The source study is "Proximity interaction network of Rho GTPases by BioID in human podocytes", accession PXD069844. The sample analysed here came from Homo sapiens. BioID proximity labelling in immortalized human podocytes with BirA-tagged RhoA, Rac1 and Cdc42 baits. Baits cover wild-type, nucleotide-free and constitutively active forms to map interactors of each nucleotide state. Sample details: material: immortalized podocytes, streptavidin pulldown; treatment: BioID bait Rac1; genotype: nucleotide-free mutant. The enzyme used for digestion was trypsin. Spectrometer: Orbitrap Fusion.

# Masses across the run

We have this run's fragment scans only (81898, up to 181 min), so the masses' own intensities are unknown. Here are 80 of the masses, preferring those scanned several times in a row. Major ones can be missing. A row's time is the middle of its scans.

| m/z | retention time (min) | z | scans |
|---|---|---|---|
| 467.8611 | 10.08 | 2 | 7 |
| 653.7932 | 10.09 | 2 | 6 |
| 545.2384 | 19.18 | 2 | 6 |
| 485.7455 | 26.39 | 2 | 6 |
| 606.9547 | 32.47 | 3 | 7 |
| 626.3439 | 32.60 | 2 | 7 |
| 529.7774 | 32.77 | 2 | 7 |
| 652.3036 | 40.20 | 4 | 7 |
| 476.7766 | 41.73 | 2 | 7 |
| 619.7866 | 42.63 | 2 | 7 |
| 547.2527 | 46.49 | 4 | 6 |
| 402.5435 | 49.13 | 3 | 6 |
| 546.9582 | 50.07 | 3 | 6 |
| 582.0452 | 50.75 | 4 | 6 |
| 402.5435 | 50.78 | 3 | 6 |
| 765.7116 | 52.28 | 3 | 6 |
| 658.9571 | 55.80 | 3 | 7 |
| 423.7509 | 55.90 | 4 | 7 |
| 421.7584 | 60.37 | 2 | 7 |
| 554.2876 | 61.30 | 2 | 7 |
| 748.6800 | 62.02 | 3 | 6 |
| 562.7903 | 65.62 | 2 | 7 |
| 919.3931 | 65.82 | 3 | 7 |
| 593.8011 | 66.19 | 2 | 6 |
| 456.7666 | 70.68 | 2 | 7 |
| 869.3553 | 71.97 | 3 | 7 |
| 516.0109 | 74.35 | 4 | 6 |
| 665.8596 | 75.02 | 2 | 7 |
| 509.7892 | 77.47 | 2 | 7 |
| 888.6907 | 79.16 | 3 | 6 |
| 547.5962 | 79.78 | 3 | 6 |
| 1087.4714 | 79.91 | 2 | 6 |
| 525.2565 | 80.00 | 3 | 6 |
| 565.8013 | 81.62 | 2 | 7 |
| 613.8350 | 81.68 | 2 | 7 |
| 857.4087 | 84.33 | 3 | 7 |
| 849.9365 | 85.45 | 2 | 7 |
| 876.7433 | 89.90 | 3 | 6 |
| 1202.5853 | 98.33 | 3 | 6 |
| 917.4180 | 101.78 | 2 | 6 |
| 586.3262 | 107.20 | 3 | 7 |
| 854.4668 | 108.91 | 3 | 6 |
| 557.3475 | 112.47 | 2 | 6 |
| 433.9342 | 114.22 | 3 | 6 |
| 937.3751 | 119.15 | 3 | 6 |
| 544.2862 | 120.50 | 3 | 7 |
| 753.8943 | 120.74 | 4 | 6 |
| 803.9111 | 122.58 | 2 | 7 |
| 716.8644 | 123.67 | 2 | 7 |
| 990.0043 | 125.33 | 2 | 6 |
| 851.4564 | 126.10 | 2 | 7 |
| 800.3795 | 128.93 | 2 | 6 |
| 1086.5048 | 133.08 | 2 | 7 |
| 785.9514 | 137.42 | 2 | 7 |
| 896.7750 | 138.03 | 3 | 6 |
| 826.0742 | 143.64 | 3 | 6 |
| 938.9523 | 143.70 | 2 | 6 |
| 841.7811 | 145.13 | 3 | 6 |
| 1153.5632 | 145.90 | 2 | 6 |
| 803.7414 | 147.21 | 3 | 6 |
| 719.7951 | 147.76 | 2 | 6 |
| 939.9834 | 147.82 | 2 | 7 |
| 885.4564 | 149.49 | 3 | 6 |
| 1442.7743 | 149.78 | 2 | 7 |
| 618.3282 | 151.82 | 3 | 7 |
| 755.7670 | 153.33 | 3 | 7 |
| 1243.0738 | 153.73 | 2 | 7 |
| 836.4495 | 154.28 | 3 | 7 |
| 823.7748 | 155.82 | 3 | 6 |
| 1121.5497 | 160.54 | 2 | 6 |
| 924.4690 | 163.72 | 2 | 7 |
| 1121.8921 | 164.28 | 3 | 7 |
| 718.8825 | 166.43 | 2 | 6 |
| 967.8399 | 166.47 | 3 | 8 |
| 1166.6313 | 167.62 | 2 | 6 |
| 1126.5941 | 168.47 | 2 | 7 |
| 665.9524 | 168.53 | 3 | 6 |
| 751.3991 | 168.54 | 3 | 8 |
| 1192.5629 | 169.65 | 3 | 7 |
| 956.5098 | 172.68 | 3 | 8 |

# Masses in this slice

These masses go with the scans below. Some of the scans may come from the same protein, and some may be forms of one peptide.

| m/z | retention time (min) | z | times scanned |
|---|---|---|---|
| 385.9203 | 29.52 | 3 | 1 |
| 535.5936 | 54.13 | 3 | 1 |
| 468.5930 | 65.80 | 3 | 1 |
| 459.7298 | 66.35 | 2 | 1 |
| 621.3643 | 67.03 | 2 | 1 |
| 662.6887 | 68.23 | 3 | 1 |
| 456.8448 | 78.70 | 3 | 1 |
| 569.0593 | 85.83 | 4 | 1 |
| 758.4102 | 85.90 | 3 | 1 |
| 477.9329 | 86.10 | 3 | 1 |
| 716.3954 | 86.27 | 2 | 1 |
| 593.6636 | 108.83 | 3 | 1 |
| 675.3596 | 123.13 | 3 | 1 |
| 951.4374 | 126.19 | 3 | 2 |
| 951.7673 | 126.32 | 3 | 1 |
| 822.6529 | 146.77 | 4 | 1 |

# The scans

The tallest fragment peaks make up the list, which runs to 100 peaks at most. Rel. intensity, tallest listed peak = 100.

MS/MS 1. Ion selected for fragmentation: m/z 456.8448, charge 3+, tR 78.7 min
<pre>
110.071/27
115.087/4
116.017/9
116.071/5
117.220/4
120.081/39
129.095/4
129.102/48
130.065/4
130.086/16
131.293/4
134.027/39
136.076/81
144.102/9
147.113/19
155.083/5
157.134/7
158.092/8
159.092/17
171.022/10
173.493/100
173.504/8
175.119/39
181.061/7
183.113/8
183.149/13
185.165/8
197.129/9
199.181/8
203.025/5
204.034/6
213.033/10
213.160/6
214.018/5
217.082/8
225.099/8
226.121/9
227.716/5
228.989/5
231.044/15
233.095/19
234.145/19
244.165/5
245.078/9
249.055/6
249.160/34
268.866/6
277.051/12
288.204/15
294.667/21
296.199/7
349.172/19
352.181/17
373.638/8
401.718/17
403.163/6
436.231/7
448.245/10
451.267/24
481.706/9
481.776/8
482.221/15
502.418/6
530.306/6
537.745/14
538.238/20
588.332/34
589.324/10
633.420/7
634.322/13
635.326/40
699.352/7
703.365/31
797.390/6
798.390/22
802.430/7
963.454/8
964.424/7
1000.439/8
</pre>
Identified fragments:
| m/z | ion |
|---|---|
| 175.119 | y1 +R |
| 288.204 | y2 +L |
| 451.267 | y3 +Y |
| 588.332 | y4 +H |
| 294.667 | y4^2+ |
| 703.365 | y5 +D |
| 352.181 | y5^2+ |
| 802.430 | y6 +V |
| 401.718 | y6^2+ |
| 963.454 | y7 +C(cm) |
| 482.221 | y7^2+ |
| 277.051 | b2 +C(cm)D |
| 158.092 | y1-NH3 |
| 537.745 | y8-H2O^2+ |
| 538.238 | y8-NH3^2+ |
| 134.027 | a1 |
| 249.055 | a2 |
| 110.071 | Imm-H |
| 136.076 | Imm-Y |
ID: C(cm)DEC(cm)VDHYLR (very strong, 99%)
Protein: Rho GTPase-activating protein 5 (ARHGAP5, Q13017)

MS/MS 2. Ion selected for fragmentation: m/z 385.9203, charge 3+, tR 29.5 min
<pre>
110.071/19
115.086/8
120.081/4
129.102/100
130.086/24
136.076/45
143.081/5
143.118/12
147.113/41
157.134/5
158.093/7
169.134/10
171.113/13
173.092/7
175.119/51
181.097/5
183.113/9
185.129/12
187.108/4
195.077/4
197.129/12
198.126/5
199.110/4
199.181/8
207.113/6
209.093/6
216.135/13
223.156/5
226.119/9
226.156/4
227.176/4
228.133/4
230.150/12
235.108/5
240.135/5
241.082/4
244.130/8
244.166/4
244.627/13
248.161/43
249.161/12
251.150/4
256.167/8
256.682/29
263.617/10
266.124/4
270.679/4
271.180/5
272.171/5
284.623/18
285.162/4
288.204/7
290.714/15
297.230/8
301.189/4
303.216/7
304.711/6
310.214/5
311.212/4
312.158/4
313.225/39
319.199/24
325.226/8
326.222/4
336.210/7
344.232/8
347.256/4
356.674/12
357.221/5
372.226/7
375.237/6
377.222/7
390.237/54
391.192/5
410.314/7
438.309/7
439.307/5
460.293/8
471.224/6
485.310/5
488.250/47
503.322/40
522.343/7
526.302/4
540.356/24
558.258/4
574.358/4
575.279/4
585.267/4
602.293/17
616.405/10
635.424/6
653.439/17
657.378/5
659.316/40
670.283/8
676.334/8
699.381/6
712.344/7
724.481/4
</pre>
Identified fragments:
| m/z | ion |
|---|---|
| 147.113 | y1 +K |
| 248.161 | y2 +T |
| 319.199 | y3 +A |
| 390.237 | y4 +A |
| 503.322 | y5 +I |
| 616.405 | y6 +I |
| 216.135 | b2 +SK |
| 344.232 | b3 +K |
| 540.356 | b5 +PV |
| 270.679 | b5^2+ |
| 653.439 | b6 +I |
| 129.102 | y1-H2O |
| 130.086 | y1-NH3 |
| 230.150 | y2-H2O |
| 301.189 | y3-H2O |
| 372.226 | y4-H2O |
| 187.108 | y4-NH3^2+ |
| 485.310 | y5-H2O |
| 198.126 | b2-H2O |
| 199.110 | b2-NH3 |
| 326.222 | b3-H2O |
| 522.343 | b5-H2O |
| 635.424 | b6-H2O |
| 226.119 | internal AAT-H2O |
| 244.130 | internal AAT |
| 256.167 | internal IAA |
| 310.214 | internal PVI |
| 325.226 | internal KPV |
| 438.309 | internal KPVI |
ID: SKKPVIIAATK (very strong, 99%)
Protein: Rho GTPase-activating protein 5 (ARHGAP5, Q13017)

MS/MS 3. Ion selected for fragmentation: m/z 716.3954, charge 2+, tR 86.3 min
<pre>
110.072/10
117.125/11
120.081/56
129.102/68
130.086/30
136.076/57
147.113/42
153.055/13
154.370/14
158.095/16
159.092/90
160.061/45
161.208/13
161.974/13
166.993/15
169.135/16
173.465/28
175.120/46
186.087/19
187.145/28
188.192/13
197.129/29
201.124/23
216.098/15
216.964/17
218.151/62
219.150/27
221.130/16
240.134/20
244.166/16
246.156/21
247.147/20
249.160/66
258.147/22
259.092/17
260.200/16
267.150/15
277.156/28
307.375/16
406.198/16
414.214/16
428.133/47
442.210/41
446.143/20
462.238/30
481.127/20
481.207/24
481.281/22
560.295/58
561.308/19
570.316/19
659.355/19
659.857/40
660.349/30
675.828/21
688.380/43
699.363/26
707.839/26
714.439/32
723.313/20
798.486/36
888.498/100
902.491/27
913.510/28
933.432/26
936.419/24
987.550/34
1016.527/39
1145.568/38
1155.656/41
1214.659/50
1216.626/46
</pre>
Identified fragments:
| m/z | ion |
|---|---|
| 147.113 | y1 +K |
| 218.151 | y2 +A |
| 798.486 | y7 |
| 913.510 | y8 +D |
| 1155.656 | y10 +EL |
| 659.857 | y11^2+ +Y |
| 277.156 | b2 +IY |
| 406.198 | b3 +E |
| 1214.659 | b10 |
| 129.102 | y1-H2O |
| 130.086 | y1-NH3 |
| 201.124 | y2-NH3 |
| 249.160 | a2 |
| 136.076 | Imm-Y |
ID: IYELDLRPVDAK (very strong, 99%)
Protein: Rho GTPase-activating protein 5 (ARHGAP5, Q13017)

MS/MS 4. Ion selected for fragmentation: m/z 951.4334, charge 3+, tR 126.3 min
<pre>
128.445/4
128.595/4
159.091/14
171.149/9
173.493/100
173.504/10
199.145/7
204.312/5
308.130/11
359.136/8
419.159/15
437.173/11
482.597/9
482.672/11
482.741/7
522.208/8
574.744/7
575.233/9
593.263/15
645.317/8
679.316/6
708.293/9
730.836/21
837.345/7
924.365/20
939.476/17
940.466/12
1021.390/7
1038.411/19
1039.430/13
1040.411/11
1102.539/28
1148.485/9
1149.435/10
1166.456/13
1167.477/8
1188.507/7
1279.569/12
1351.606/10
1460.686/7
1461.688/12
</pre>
Identified fragments:
| m/z | ion |
|---|---|
| 308.130 | y2 +C(cm)K |
| 437.173 | y3 +E |
| 593.263 | y5 +GV |
| 708.293 | y6 +D |
| 837.345 | y7 +E |
| 924.365 | y8 +S |
| 1038.411 | y9 +N |
| 1166.456 | y10 +Q |
| 1279.569 | y11 +I |
| 199.145 | b2 +VV |
| 679.316 | b6 |
| 939.476 | b8 +FL |
| 1102.539 | b9 +Y |
| 1460.686 | b12 +WGD |
| 730.836 | b12^2+ |
| 419.159 | y3-H2O |
| 1021.390 | y9-NH3 |
| 1149.435 | y10-NH3 |
| 575.233 | y10-NH3^2+ |
| 171.149 | a2 |
| 359.136 | internal WGD |
| 159.091 | Imm-W |
| 1461.688 | b12 13C |
ID: VVNNDHFLYWGDIIQNSEDGVEC(cm)K (very strong, 99%)
Protein: Rho GTPase-activating protein 5 (ARHGAP5, Q13017)

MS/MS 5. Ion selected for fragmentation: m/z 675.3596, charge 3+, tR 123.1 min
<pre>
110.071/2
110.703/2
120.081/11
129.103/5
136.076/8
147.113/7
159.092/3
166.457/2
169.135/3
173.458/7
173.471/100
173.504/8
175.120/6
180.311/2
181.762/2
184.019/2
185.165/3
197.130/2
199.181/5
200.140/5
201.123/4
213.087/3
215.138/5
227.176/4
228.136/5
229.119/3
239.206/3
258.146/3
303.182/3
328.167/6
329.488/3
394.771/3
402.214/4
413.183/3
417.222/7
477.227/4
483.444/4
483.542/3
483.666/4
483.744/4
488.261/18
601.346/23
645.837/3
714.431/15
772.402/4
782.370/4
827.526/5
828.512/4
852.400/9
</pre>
Identified fragments:
| m/z | ion |
|---|---|
| 175.120 | y1 +R |
| 303.182 | y2 +Q |
| 417.222 | y3 +N |
| 488.261 | y4 +A |
| 601.346 | y5 +L |
| 714.431 | y6 +I |
| 827.526 | y7 +L |
| 852.400 | b7 |
| 120.081 | Imm-F |
| 136.076 | Imm-Y |
ID: DKYM(ox)ANLPFTLILANQR (very strong, 99%)
Protein: Rho GTPase-activating protein 5 (ARHGAP5, Q13017)

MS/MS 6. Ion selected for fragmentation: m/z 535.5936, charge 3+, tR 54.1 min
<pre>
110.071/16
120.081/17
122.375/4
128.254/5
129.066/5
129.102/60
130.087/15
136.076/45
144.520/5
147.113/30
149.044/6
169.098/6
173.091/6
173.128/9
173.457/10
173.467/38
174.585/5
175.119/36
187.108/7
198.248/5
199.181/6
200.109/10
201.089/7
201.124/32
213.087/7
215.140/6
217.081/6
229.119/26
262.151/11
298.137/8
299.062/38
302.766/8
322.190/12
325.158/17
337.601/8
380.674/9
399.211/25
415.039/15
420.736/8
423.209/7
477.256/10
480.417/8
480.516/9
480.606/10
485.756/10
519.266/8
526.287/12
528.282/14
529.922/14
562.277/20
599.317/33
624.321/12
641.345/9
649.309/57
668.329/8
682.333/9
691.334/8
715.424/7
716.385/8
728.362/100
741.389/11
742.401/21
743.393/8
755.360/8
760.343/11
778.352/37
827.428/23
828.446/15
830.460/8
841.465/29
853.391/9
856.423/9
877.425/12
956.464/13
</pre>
Identified fragments:
| m/z | ion |
|---|---|
| 175.119 | y1 +R |
| 262.151 | y2 +S |
| 399.211 | y3 +H |
| 200.109 | y3^2+ |
| 562.277 | y4 +Y |
| 649.309 | y5 +S |
| 325.158 | y5^2+ |
| 778.352 | y6 +E |
| 877.425 | y7 +V |
| 528.282 | b4 |
| 599.317 | b5 +A |
| 728.362 | b6 +E |
| 827.428 | b7 +V |
| 956.464 | b8 +E |
| 760.343 | y6-H2O |
| 380.674 | y6-H2O^2+ |
| 529.922 | precursor-NH3^3+ |
| 173.091 | internal EA-CO |
| 201.089 | internal EA |
| 201.124 | internal EV-CO |
| 217.081 | internal ES |
| 229.119 | internal EV |
| 110.071 | Imm-H |
| 136.076 | Imm-Y |
ID: ERLEAEVESYHSR (very strong, 98%)
Protein: Ankyrin repeat domain-containing protein 26 (ANKRD26, Q9UPS8)

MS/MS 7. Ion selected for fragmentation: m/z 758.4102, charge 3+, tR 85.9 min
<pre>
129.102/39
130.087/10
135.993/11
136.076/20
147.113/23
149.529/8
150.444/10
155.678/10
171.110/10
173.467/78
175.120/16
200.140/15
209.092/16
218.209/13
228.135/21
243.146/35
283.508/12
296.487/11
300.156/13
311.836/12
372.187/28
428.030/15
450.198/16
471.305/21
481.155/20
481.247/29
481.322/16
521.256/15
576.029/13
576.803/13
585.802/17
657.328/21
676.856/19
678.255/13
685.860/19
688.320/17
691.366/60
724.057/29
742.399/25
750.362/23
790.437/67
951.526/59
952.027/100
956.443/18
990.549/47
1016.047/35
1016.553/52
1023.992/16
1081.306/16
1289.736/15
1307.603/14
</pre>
Identified fragments:
| m/z | ion |
|---|---|
| 147.113 | y1 +K |
| 521.256 | y5 |
| 691.366 | y7 +GL |
| 790.437 | y8 +V |
| 990.549 | y10 +SI |
| 951.526 | y18^2+ |
| 1016.047 | y19^2+ +E |
| 243.146 | b2 +NK |
| 372.187 | b3 +E |
| 585.802 | b10^2+ |
| 685.860 | b12^2+ +IS |
| 742.399 | b13^2+ +I |
| 129.102 | y1-H2O |
| 130.087 | y1-NH3 |
| 576.803 | b10-H2O^2+ |
| 676.856 | b12-H2O^2+ |
| 136.076 | Imm-Y |
| 952.027 | y18^2+ 13C |
| 1016.553 | y19^2+ 13C |
ID: NKEPRPPSYTISIVGLSGTEK (strong, 90%)
Protein: Rho GTPase-activating protein 5 (ARHGAP5, Q13017)

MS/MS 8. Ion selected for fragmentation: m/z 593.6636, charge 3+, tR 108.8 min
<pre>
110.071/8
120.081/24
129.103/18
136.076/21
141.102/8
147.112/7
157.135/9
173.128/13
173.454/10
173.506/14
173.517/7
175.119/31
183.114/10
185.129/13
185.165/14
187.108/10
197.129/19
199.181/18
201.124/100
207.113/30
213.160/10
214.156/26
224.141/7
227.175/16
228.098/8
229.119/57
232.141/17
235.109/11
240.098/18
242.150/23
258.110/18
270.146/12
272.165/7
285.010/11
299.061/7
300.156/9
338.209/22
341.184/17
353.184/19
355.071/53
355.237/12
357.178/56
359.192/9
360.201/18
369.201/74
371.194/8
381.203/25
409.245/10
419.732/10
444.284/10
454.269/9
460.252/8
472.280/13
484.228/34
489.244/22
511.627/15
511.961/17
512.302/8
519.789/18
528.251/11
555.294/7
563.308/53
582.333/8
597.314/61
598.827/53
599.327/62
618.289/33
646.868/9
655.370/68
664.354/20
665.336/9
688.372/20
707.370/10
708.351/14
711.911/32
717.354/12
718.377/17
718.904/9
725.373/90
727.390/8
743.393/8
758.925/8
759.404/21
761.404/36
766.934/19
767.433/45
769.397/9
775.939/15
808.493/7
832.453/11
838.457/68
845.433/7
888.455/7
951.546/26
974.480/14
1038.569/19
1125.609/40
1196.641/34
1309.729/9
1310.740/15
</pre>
Identified fragments:
| m/z | ion |
|---|---|
| 175.119 | y1 +R |
| 232.141 | y2 +G |
| 369.201 | y3 +H |
| 484.228 | y4 +D |
| 597.314 | y5 +L |
| 725.373 | y6 +Q |
| 838.457 | y7 +L |
| 419.732 | y7^2+ |
| 951.546 | y8 +L |
| 1038.569 | y9 +S |
| 519.789 | y9^2+ |
| 1125.609 | y10 +S |
| 563.308 | y10^2+ |
| 1196.641 | y11 +A |
| 598.827 | y11^2+ |
| 1309.729 | y12 +L |
| 655.370 | y12^2+ |
| 711.911 | y13^2+ +L |
| 775.939 | y14^2+ +Q |
| 229.119 | b2 +VE |
| 357.178 | b3 +Q |
| 707.370 | y6-H2O |
| 708.351 | y6-NH3 |
| 766.934 | y14-H2O^2+ |
| 767.433 | y14-NH3^2+ |
| 201.124 | a2 |
| 157.135 | internal LA-CO |
| 185.129 | internal LA |
| 199.181 | internal LL-CO |
| 214.156 | internal QL-CO |
| 227.175 | internal LL |
| 240.098 | internal EQ-H2O |
| 242.150 | internal QL |
| 258.110 | internal EQ |
| 353.184 | internal EQL-H2O |
| 355.237 | internal QLL |
| 359.192 | internal LASS |
| 371.194 | internal EQL |
| 110.071 | Imm-H |
| 599.327 | y11^2+ 13C |
| 1310.740 | y12 13C |
ID: VEQLLASSLLQLDHGR (very strong, 99%)
Protein: Rho GTPase-activating protein 5 (ARHGAP5, Q13017)
Looks chimeric with: SFGELVHKPLLVDLTVEEGQR/4 at m/z 592.32, with b2 235.109, y3 360.201, y4 489.244, y5 618.289, y6 717.354

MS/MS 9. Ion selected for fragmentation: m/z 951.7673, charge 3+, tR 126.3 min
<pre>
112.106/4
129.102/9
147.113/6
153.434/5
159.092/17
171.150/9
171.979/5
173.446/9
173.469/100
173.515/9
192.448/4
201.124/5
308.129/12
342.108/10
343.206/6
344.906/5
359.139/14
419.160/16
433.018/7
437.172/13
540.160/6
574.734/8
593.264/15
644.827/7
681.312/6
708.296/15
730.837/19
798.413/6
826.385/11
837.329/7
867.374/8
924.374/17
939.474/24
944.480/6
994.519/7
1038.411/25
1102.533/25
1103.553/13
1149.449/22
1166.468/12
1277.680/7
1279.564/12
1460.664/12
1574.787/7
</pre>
Identified fragments:
| m/z | ion |
|---|---|
| 147.113 | y1 +K |
| 308.129 | y2 +C(cm) |
| 437.172 | y3 +E |
| 593.264 | y5 +GV |
| 708.296 | y6 +D |
| 837.329 | y7 +E |
| 924.374 | y8 +S |
| 1038.411 | y9 +N |
| 1166.468 | y10 +Q |
| 1279.564 | y11 +I |
| 826.385 | b7 |
| 939.474 | b8 +L |
| 1102.533 | b9 +Y |
| 1460.664 | b12 +WGD |
| 730.837 | b12^2+ |
| 129.102 | y1-H2O |
| 419.160 | y3-H2O |
| 1149.449 | y10-NH3 |
| 574.734 | y10-H2O^2+ |
| 867.374 | y15-NH3^2+ |
| 171.150 | a2 |
| 359.139 | internal WGD |
| 159.092 | Imm-W |
ID: VVNNDHFLYWGDIIQNSEDGVEC(cm)K via the M+1 peak (very strong, 99%)
Protein: Rho GTPase-activating protein 5 (ARHGAP5, Q13017)

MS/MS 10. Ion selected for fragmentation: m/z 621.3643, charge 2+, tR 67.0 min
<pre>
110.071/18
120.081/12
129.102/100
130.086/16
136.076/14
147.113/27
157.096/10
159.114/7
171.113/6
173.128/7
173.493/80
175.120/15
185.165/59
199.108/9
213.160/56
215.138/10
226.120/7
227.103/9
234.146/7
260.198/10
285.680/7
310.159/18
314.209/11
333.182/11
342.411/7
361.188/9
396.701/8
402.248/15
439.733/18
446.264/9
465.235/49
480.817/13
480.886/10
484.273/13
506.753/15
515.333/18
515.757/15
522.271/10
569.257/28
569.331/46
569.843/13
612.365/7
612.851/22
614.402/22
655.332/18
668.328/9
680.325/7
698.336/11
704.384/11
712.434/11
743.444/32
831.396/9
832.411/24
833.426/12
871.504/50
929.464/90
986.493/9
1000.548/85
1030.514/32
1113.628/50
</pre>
Identified fragments:
| m/z | ion |
|---|---|
| 175.120 | y1 +R |
| 402.248 | y3 +NL |
| 515.333 | y4 +I |
| 614.402 | y5 +V |
| 743.444 | y6 +E |
| 871.504 | y7 +Q |
| 1000.548 | y8 +E |
| 1113.628 | y9 +L |
| 612.365 | precursor-H2O^2+ |
| 612.851 | precursor-NH3^2+ |
ID: KLEQEVINLR (very strong, 99%)
Protein: Ankyrin repeat domain-containing protein 26 (ANKRD26, Q9UPS8)

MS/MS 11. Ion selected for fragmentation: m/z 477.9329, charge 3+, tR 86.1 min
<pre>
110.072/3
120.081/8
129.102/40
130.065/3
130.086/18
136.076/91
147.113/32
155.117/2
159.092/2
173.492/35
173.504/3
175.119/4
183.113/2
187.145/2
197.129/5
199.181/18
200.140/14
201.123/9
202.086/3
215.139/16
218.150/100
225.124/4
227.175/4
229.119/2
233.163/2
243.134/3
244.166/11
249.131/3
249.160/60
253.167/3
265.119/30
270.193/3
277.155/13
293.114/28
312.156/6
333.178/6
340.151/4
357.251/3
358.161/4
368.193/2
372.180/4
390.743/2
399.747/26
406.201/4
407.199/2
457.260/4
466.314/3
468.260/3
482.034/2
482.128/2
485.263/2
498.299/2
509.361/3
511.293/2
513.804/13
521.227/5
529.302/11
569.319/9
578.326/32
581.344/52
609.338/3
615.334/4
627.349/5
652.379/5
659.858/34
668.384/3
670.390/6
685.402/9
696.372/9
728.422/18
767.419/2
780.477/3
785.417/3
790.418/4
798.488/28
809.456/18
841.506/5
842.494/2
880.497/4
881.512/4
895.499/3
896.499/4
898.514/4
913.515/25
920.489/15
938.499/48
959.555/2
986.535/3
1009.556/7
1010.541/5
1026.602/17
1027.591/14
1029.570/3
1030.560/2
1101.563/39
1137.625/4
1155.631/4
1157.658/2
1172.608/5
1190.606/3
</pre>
The same neutral mass as scan 3, in a different charge state and at about the same time. Shared peaks include scan 3's b2, b3, y1, y2, y7, y8, y10 and y11^2+.
Identified fragments:
| m/z | ion |
|---|---|
| 147.113 | y1 +K |
| 218.150 | y2 +A |
| 333.178 | y3 +D |
| 529.302 | y5 +PV |
| 685.402 | y6 +R |
| 798.488 | y7 +L |
| 399.747 | y7^2+ |
| 913.515 | y8 +D |
| 457.260 | y8^2+ |
| 1026.602 | y9 +L |
| 513.804 | y9^2+ |
| 1155.631 | y10 +E |
| 578.326 | y10^2+ |
| 659.858 | y11^2+ +Y |
| 277.155 | b2 +IY |
| 406.201 | b3 +E |
| 129.102 | y1-H2O |
| 130.086 | y1-NH3 |
| 200.140 | y2-H2O |
| 201.123 | y2-NH3 |
| 511.293 | y5-H2O |
| 668.384 | y6-NH3 |
| 780.477 | y7-H2O |
| 390.743 | y7-H2O^2+ |
| 895.499 | y8-H2O |
| 896.499 | y8-NH3 |
| 1137.625 | y10-H2O |
| 569.319 | y10-H2O^2+ |
| 249.160 | a2 |
| 197.129 | internal PV |
| 215.139 | internal EL-CO |
| 225.124 | internal EL-H2O |
| 229.119 | internal LD |
| 243.134 | internal EL |
| 265.119 | internal YE-CO |
| 270.193 | internal LR |
| 293.114 | internal YE |
| 312.156 | internal PVD |
| 340.151 | internal ELD-H2O |
| 358.161 | internal ELD |
| 466.314 | internal LRPV |
| 468.260 | internal RPVD |
| 521.227 | internal YELD |
| 136.076 | Imm-Y |
ID: IYELDLRPVDAK (very strong, 99%)
Protein: Rho GTPase-activating protein 5 (ARHGAP5, Q13017)

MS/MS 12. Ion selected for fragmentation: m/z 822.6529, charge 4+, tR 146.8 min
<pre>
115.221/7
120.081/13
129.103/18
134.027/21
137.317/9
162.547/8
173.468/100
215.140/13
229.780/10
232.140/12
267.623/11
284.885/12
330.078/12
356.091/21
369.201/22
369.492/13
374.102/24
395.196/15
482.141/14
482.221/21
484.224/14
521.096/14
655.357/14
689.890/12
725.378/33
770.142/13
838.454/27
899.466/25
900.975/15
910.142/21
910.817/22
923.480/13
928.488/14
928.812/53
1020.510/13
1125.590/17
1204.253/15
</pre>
Relative to scan 8, this peptide measures about 1508.61 Da heavier. Recurring here: scan 8's y2, y3, y4, y6, y7, y10 and y12^2+.
Identified fragments:
| m/z | ion |
|---|---|
| 232.140 | y2 +GR |
| 369.201 | y3 +H |
| 484.224 | y4 +D |
| 725.378 | y6 +QL |
| 838.454 | y7 +L |
| 1125.590 | y10 +SSL |
| 655.357 | y12^2+ +LA |
| 899.466 | y24^3+ |
| 928.488 | y25^3+ +S |
| 374.102 | b3-H2O |
ID: ETC(cm)LSGQNC(cm)TDIKVEQLLASSLLQLDHGR (strong, 90%)
Protein: Rho GTPase-activating protein 5 (ARHGAP5, Q13017)

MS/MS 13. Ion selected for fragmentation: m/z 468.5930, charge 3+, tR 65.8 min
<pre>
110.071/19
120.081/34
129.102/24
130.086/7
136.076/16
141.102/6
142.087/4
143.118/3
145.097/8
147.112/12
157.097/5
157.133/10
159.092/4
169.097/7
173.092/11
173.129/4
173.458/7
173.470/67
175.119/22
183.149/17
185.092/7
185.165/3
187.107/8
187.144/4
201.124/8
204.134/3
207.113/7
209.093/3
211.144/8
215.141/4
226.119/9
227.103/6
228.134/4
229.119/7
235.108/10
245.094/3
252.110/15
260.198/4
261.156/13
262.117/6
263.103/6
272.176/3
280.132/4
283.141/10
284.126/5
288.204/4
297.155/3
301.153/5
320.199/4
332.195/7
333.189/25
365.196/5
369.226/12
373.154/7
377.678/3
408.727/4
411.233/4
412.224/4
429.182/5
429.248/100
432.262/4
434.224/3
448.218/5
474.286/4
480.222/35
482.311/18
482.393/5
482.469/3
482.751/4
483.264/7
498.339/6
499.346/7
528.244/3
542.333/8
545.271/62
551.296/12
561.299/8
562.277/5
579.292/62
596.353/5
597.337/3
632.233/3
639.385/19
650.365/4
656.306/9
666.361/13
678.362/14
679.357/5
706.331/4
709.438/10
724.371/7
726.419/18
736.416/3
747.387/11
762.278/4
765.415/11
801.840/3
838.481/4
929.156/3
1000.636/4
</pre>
Identified fragments:
| m/z | ion |
|---|---|
| 147.112 | y1 +K |
| 261.156 | y2 +N |
| 332.195 | y3 +A |
| 429.248 | y4 +P |
| 542.333 | y5 +I |
| 639.385 | y6 +P |
| 320.199 | y6^2+ |
| 726.419 | y7 +S |
| 252.110 | b2 +HN |
| 365.196 | b3 +L |
| 480.222 | b4 +D |
| 579.292 | b5 +V |
| 678.362 | b6 +V |
| 129.102 | y1-H2O |
| 130.086 | y1-NH3 |
| 412.224 | y4-NH3 |
| 747.387 | b7-H2O |
| 551.296 | a5 |
| 650.365 | a6 |
| 283.141 | internal PAN |
| 110.071 | Imm-H |
ID: HNLDVVSPIPANK (very strong, 99%)
Protein: Rho GTPase-activating protein 5 (ARHGAP5, Q13017)

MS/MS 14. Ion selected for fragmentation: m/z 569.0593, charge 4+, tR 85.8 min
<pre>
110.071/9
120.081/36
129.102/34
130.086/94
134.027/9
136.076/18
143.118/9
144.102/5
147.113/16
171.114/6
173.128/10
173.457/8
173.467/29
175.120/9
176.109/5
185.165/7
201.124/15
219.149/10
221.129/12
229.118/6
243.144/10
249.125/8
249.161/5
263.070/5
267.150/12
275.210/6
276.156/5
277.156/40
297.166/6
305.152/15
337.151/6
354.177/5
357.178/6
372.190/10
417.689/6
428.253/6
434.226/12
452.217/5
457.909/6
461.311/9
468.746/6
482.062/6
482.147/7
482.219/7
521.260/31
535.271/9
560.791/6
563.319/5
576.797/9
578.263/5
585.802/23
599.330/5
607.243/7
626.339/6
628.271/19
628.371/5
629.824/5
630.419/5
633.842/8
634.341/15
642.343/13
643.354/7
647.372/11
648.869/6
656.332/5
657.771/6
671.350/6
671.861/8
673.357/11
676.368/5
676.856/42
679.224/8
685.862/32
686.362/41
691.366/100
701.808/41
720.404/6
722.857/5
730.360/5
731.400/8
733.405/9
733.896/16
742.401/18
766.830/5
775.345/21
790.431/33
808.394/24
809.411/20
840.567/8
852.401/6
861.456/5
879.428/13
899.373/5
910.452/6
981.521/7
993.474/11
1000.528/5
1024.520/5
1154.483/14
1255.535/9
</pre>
The same neutral mass as scan 7, in a different charge state and at about the same time. Recurring here: that scan's b3, b10^2+, b12^2+, b13^2+, y1, y5, y7 and y8.
Identified fragments:
| m/z | ion |
|---|---|
| 147.113 | y1 +K |
| 276.156 | y2 +E |
| 434.226 | y4 +GT |
| 521.260 | y5 +S |
| 634.341 | y6 +L |
| 691.366 | y7 +G |
| 790.431 | y8 +V |
| 720.404 | y20^3+ |
| 243.144 | b2 +NK |
| 372.190 | b3 +E |
| 535.271 | b9^2+ |
| 585.802 | b10^2+ +T |
| 642.343 | b11^2+ +I |
| 685.862 | b12^2+ +S |
| 742.401 | b13^2+ +I |
| 129.102 | y1-H2O |
| 130.086 | y1-NH3 |
| 673.357 | y7-H2O |
| 354.177 | b3-H2O |
| 452.217 | b4-NH3 |
| 576.797 | b10-H2O^2+ |
| 676.856 | b12-H2O^2+ |
| 733.405 | b13-H2O^2+ |
| 733.896 | b13-NH3^2+ |
| 143.118 | internal GL-CO |
| 171.114 | internal GL |
| 173.128 | internal IS-CO |
| 201.124 | internal IS |
| 136.076 | Imm-Y |
| 686.362 | b12^2+ 13C |
ID: NKEPRPPSYTISIVGLSGTEK (very strong, 99%)
Protein: Rho GTPase-activating protein 5 (ARHGAP5, Q13017)

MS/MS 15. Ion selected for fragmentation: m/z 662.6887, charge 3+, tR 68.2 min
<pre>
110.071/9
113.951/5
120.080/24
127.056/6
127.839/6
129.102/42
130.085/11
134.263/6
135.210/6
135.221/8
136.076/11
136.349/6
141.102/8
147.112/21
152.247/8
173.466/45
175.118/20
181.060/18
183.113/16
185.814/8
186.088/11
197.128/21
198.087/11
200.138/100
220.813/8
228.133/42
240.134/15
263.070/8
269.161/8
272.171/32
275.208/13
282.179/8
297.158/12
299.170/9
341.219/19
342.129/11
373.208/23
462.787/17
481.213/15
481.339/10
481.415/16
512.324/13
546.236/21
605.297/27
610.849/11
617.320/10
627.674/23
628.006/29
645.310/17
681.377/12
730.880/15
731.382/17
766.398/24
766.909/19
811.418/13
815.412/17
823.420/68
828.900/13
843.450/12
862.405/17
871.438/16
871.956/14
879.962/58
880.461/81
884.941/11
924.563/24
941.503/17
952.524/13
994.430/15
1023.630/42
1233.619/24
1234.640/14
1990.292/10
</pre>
Identified fragments:
| m/z | ion |
|---|---|
| 147.112 | y1 +K |
| 275.208 | y2 +K |
| 1233.619 | y10 |
| 617.320 | y10^2+ |
| 730.880 | y12^2+ +NL |
| 766.398 | y13^2+ +A |
| 823.420 | y14^2+ +N |
| 879.962 | y15^2+ +L |
| 228.133 | b2 +NL |
| 341.219 | b3 +L |
| 129.102 | y1-H2O |
| 130.085 | y1-NH3 |
| 200.138 | a2 |
| 299.170 | internal LNA |
| 731.382 | y12^2+ 13C |
| 880.461 | y15^2+ 13C |
ID: NLLNANLSEDEKEQLKK (strong, 90%)
Protein: Ankyrin repeat domain-containing protein 26 (ANKRD26, Q9UPS8)

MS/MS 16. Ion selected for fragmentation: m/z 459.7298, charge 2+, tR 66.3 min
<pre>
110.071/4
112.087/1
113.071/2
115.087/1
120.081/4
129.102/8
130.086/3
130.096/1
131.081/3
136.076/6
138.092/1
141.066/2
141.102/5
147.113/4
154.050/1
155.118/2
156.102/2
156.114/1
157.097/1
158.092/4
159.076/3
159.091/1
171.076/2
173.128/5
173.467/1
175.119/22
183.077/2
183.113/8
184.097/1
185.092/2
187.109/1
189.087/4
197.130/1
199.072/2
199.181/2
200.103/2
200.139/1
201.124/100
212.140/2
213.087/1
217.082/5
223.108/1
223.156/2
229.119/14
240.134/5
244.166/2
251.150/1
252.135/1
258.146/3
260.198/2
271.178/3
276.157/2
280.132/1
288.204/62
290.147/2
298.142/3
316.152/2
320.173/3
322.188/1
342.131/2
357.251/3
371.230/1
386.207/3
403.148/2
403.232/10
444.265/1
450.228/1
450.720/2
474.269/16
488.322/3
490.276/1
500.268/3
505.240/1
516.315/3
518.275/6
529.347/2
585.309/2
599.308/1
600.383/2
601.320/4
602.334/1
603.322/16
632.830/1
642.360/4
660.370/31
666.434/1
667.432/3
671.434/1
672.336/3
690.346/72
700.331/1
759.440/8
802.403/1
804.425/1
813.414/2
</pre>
Identified fragments:
| m/z | ion |
|---|---|
| 175.119 | y1 +R |
| 288.204 | y2 +L |
| 403.232 | y3 +D |
| 474.269 | y4 +A |
| 690.346 | y6 +SE |
| 229.119 | b2 +DL |
| 316.152 | b3 +S |
| 158.092 | y1-NH3 |
| 271.178 | y2-NH3 |
| 386.207 | y3-NH3 |
| 672.336 | y6-H2O |
| 298.142 | b3-H2O |
| 201.124 | a2 |
| 189.087 | internal SE-CO |
| 199.072 | internal SE-H2O |
| 217.082 | internal SE |
| 403.148 | internal SEAD |
| 112.087 | Imm-R-NH3 |
ID: DLSEADLR (very strong, 99%)
Protein: Rho GTPase-activating protein 5 (ARHGAP5, Q13017)

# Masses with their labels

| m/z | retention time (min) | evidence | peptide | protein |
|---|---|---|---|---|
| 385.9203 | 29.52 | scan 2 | SKKPVIIAATK | ARHGAP5 |
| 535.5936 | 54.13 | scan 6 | ERLEAEVESYHSR | ANKRD26 |
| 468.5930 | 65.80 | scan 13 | HNLDVVSPIPANK | ARHGAP5 |
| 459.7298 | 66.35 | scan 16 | DLSEADLR | ARHGAP5 |
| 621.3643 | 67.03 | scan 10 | KLEQEVINLR | ANKRD26 |
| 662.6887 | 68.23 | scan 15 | NLLNANLSEDEKEQLKK | ANKRD26 |
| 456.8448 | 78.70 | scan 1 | C(cm)DEC(cm)VDHYLR | ARHGAP5 |
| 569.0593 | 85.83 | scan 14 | NKEPRPPSYTISIVGLSGTEK | ARHGAP5 |
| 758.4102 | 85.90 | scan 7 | NKEPRPPSYTISIVGLSGTEK | ARHGAP5 |
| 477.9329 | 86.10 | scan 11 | IYELDLRPVDAK | ARHGAP5 |
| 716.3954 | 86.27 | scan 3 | IYELDLRPVDAK | ARHGAP5 |
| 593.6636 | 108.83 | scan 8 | VEQLLASSLLQLDHGR | ARHGAP5 |
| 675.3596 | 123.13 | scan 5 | DKYM(ox)ANLPFTLILANQR | ARHGAP5 |
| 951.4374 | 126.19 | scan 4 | VVNNDHFLYWGDIIQNSEDGVEC(cm)K | ARHGAP5 |
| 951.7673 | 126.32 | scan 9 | VVNNDHFLYWGDIIQNSEDGVEC(cm)K via the M+1 peak | ARHGAP5 |
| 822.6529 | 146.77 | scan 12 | ETC(cm)LSGQNC(cm)TDIKVEQLLASSLLQLDHGR | ARHGAP5 |

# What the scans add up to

- Scans 1, 2, 3, 4, 5, 7, 8, 9, 11, 12, 13, 14 and 16: 10 peptides of Rho GTPase-activating protein 5 (ARHGAP5, Q13017). These scans cover residues 5-25, 66-89, 190-210, 555-583, 629-640, 688-704 and 759-779 of its 1502 residues.
- Scans 6, 10 and 15: 3 peptides of Ankyrin repeat domain-containing protein 26 (ANKRD26, Q9UPS8). These scans cover residues 1000-1012, 1318-1334 and 1453-1462 of its 1710 residues.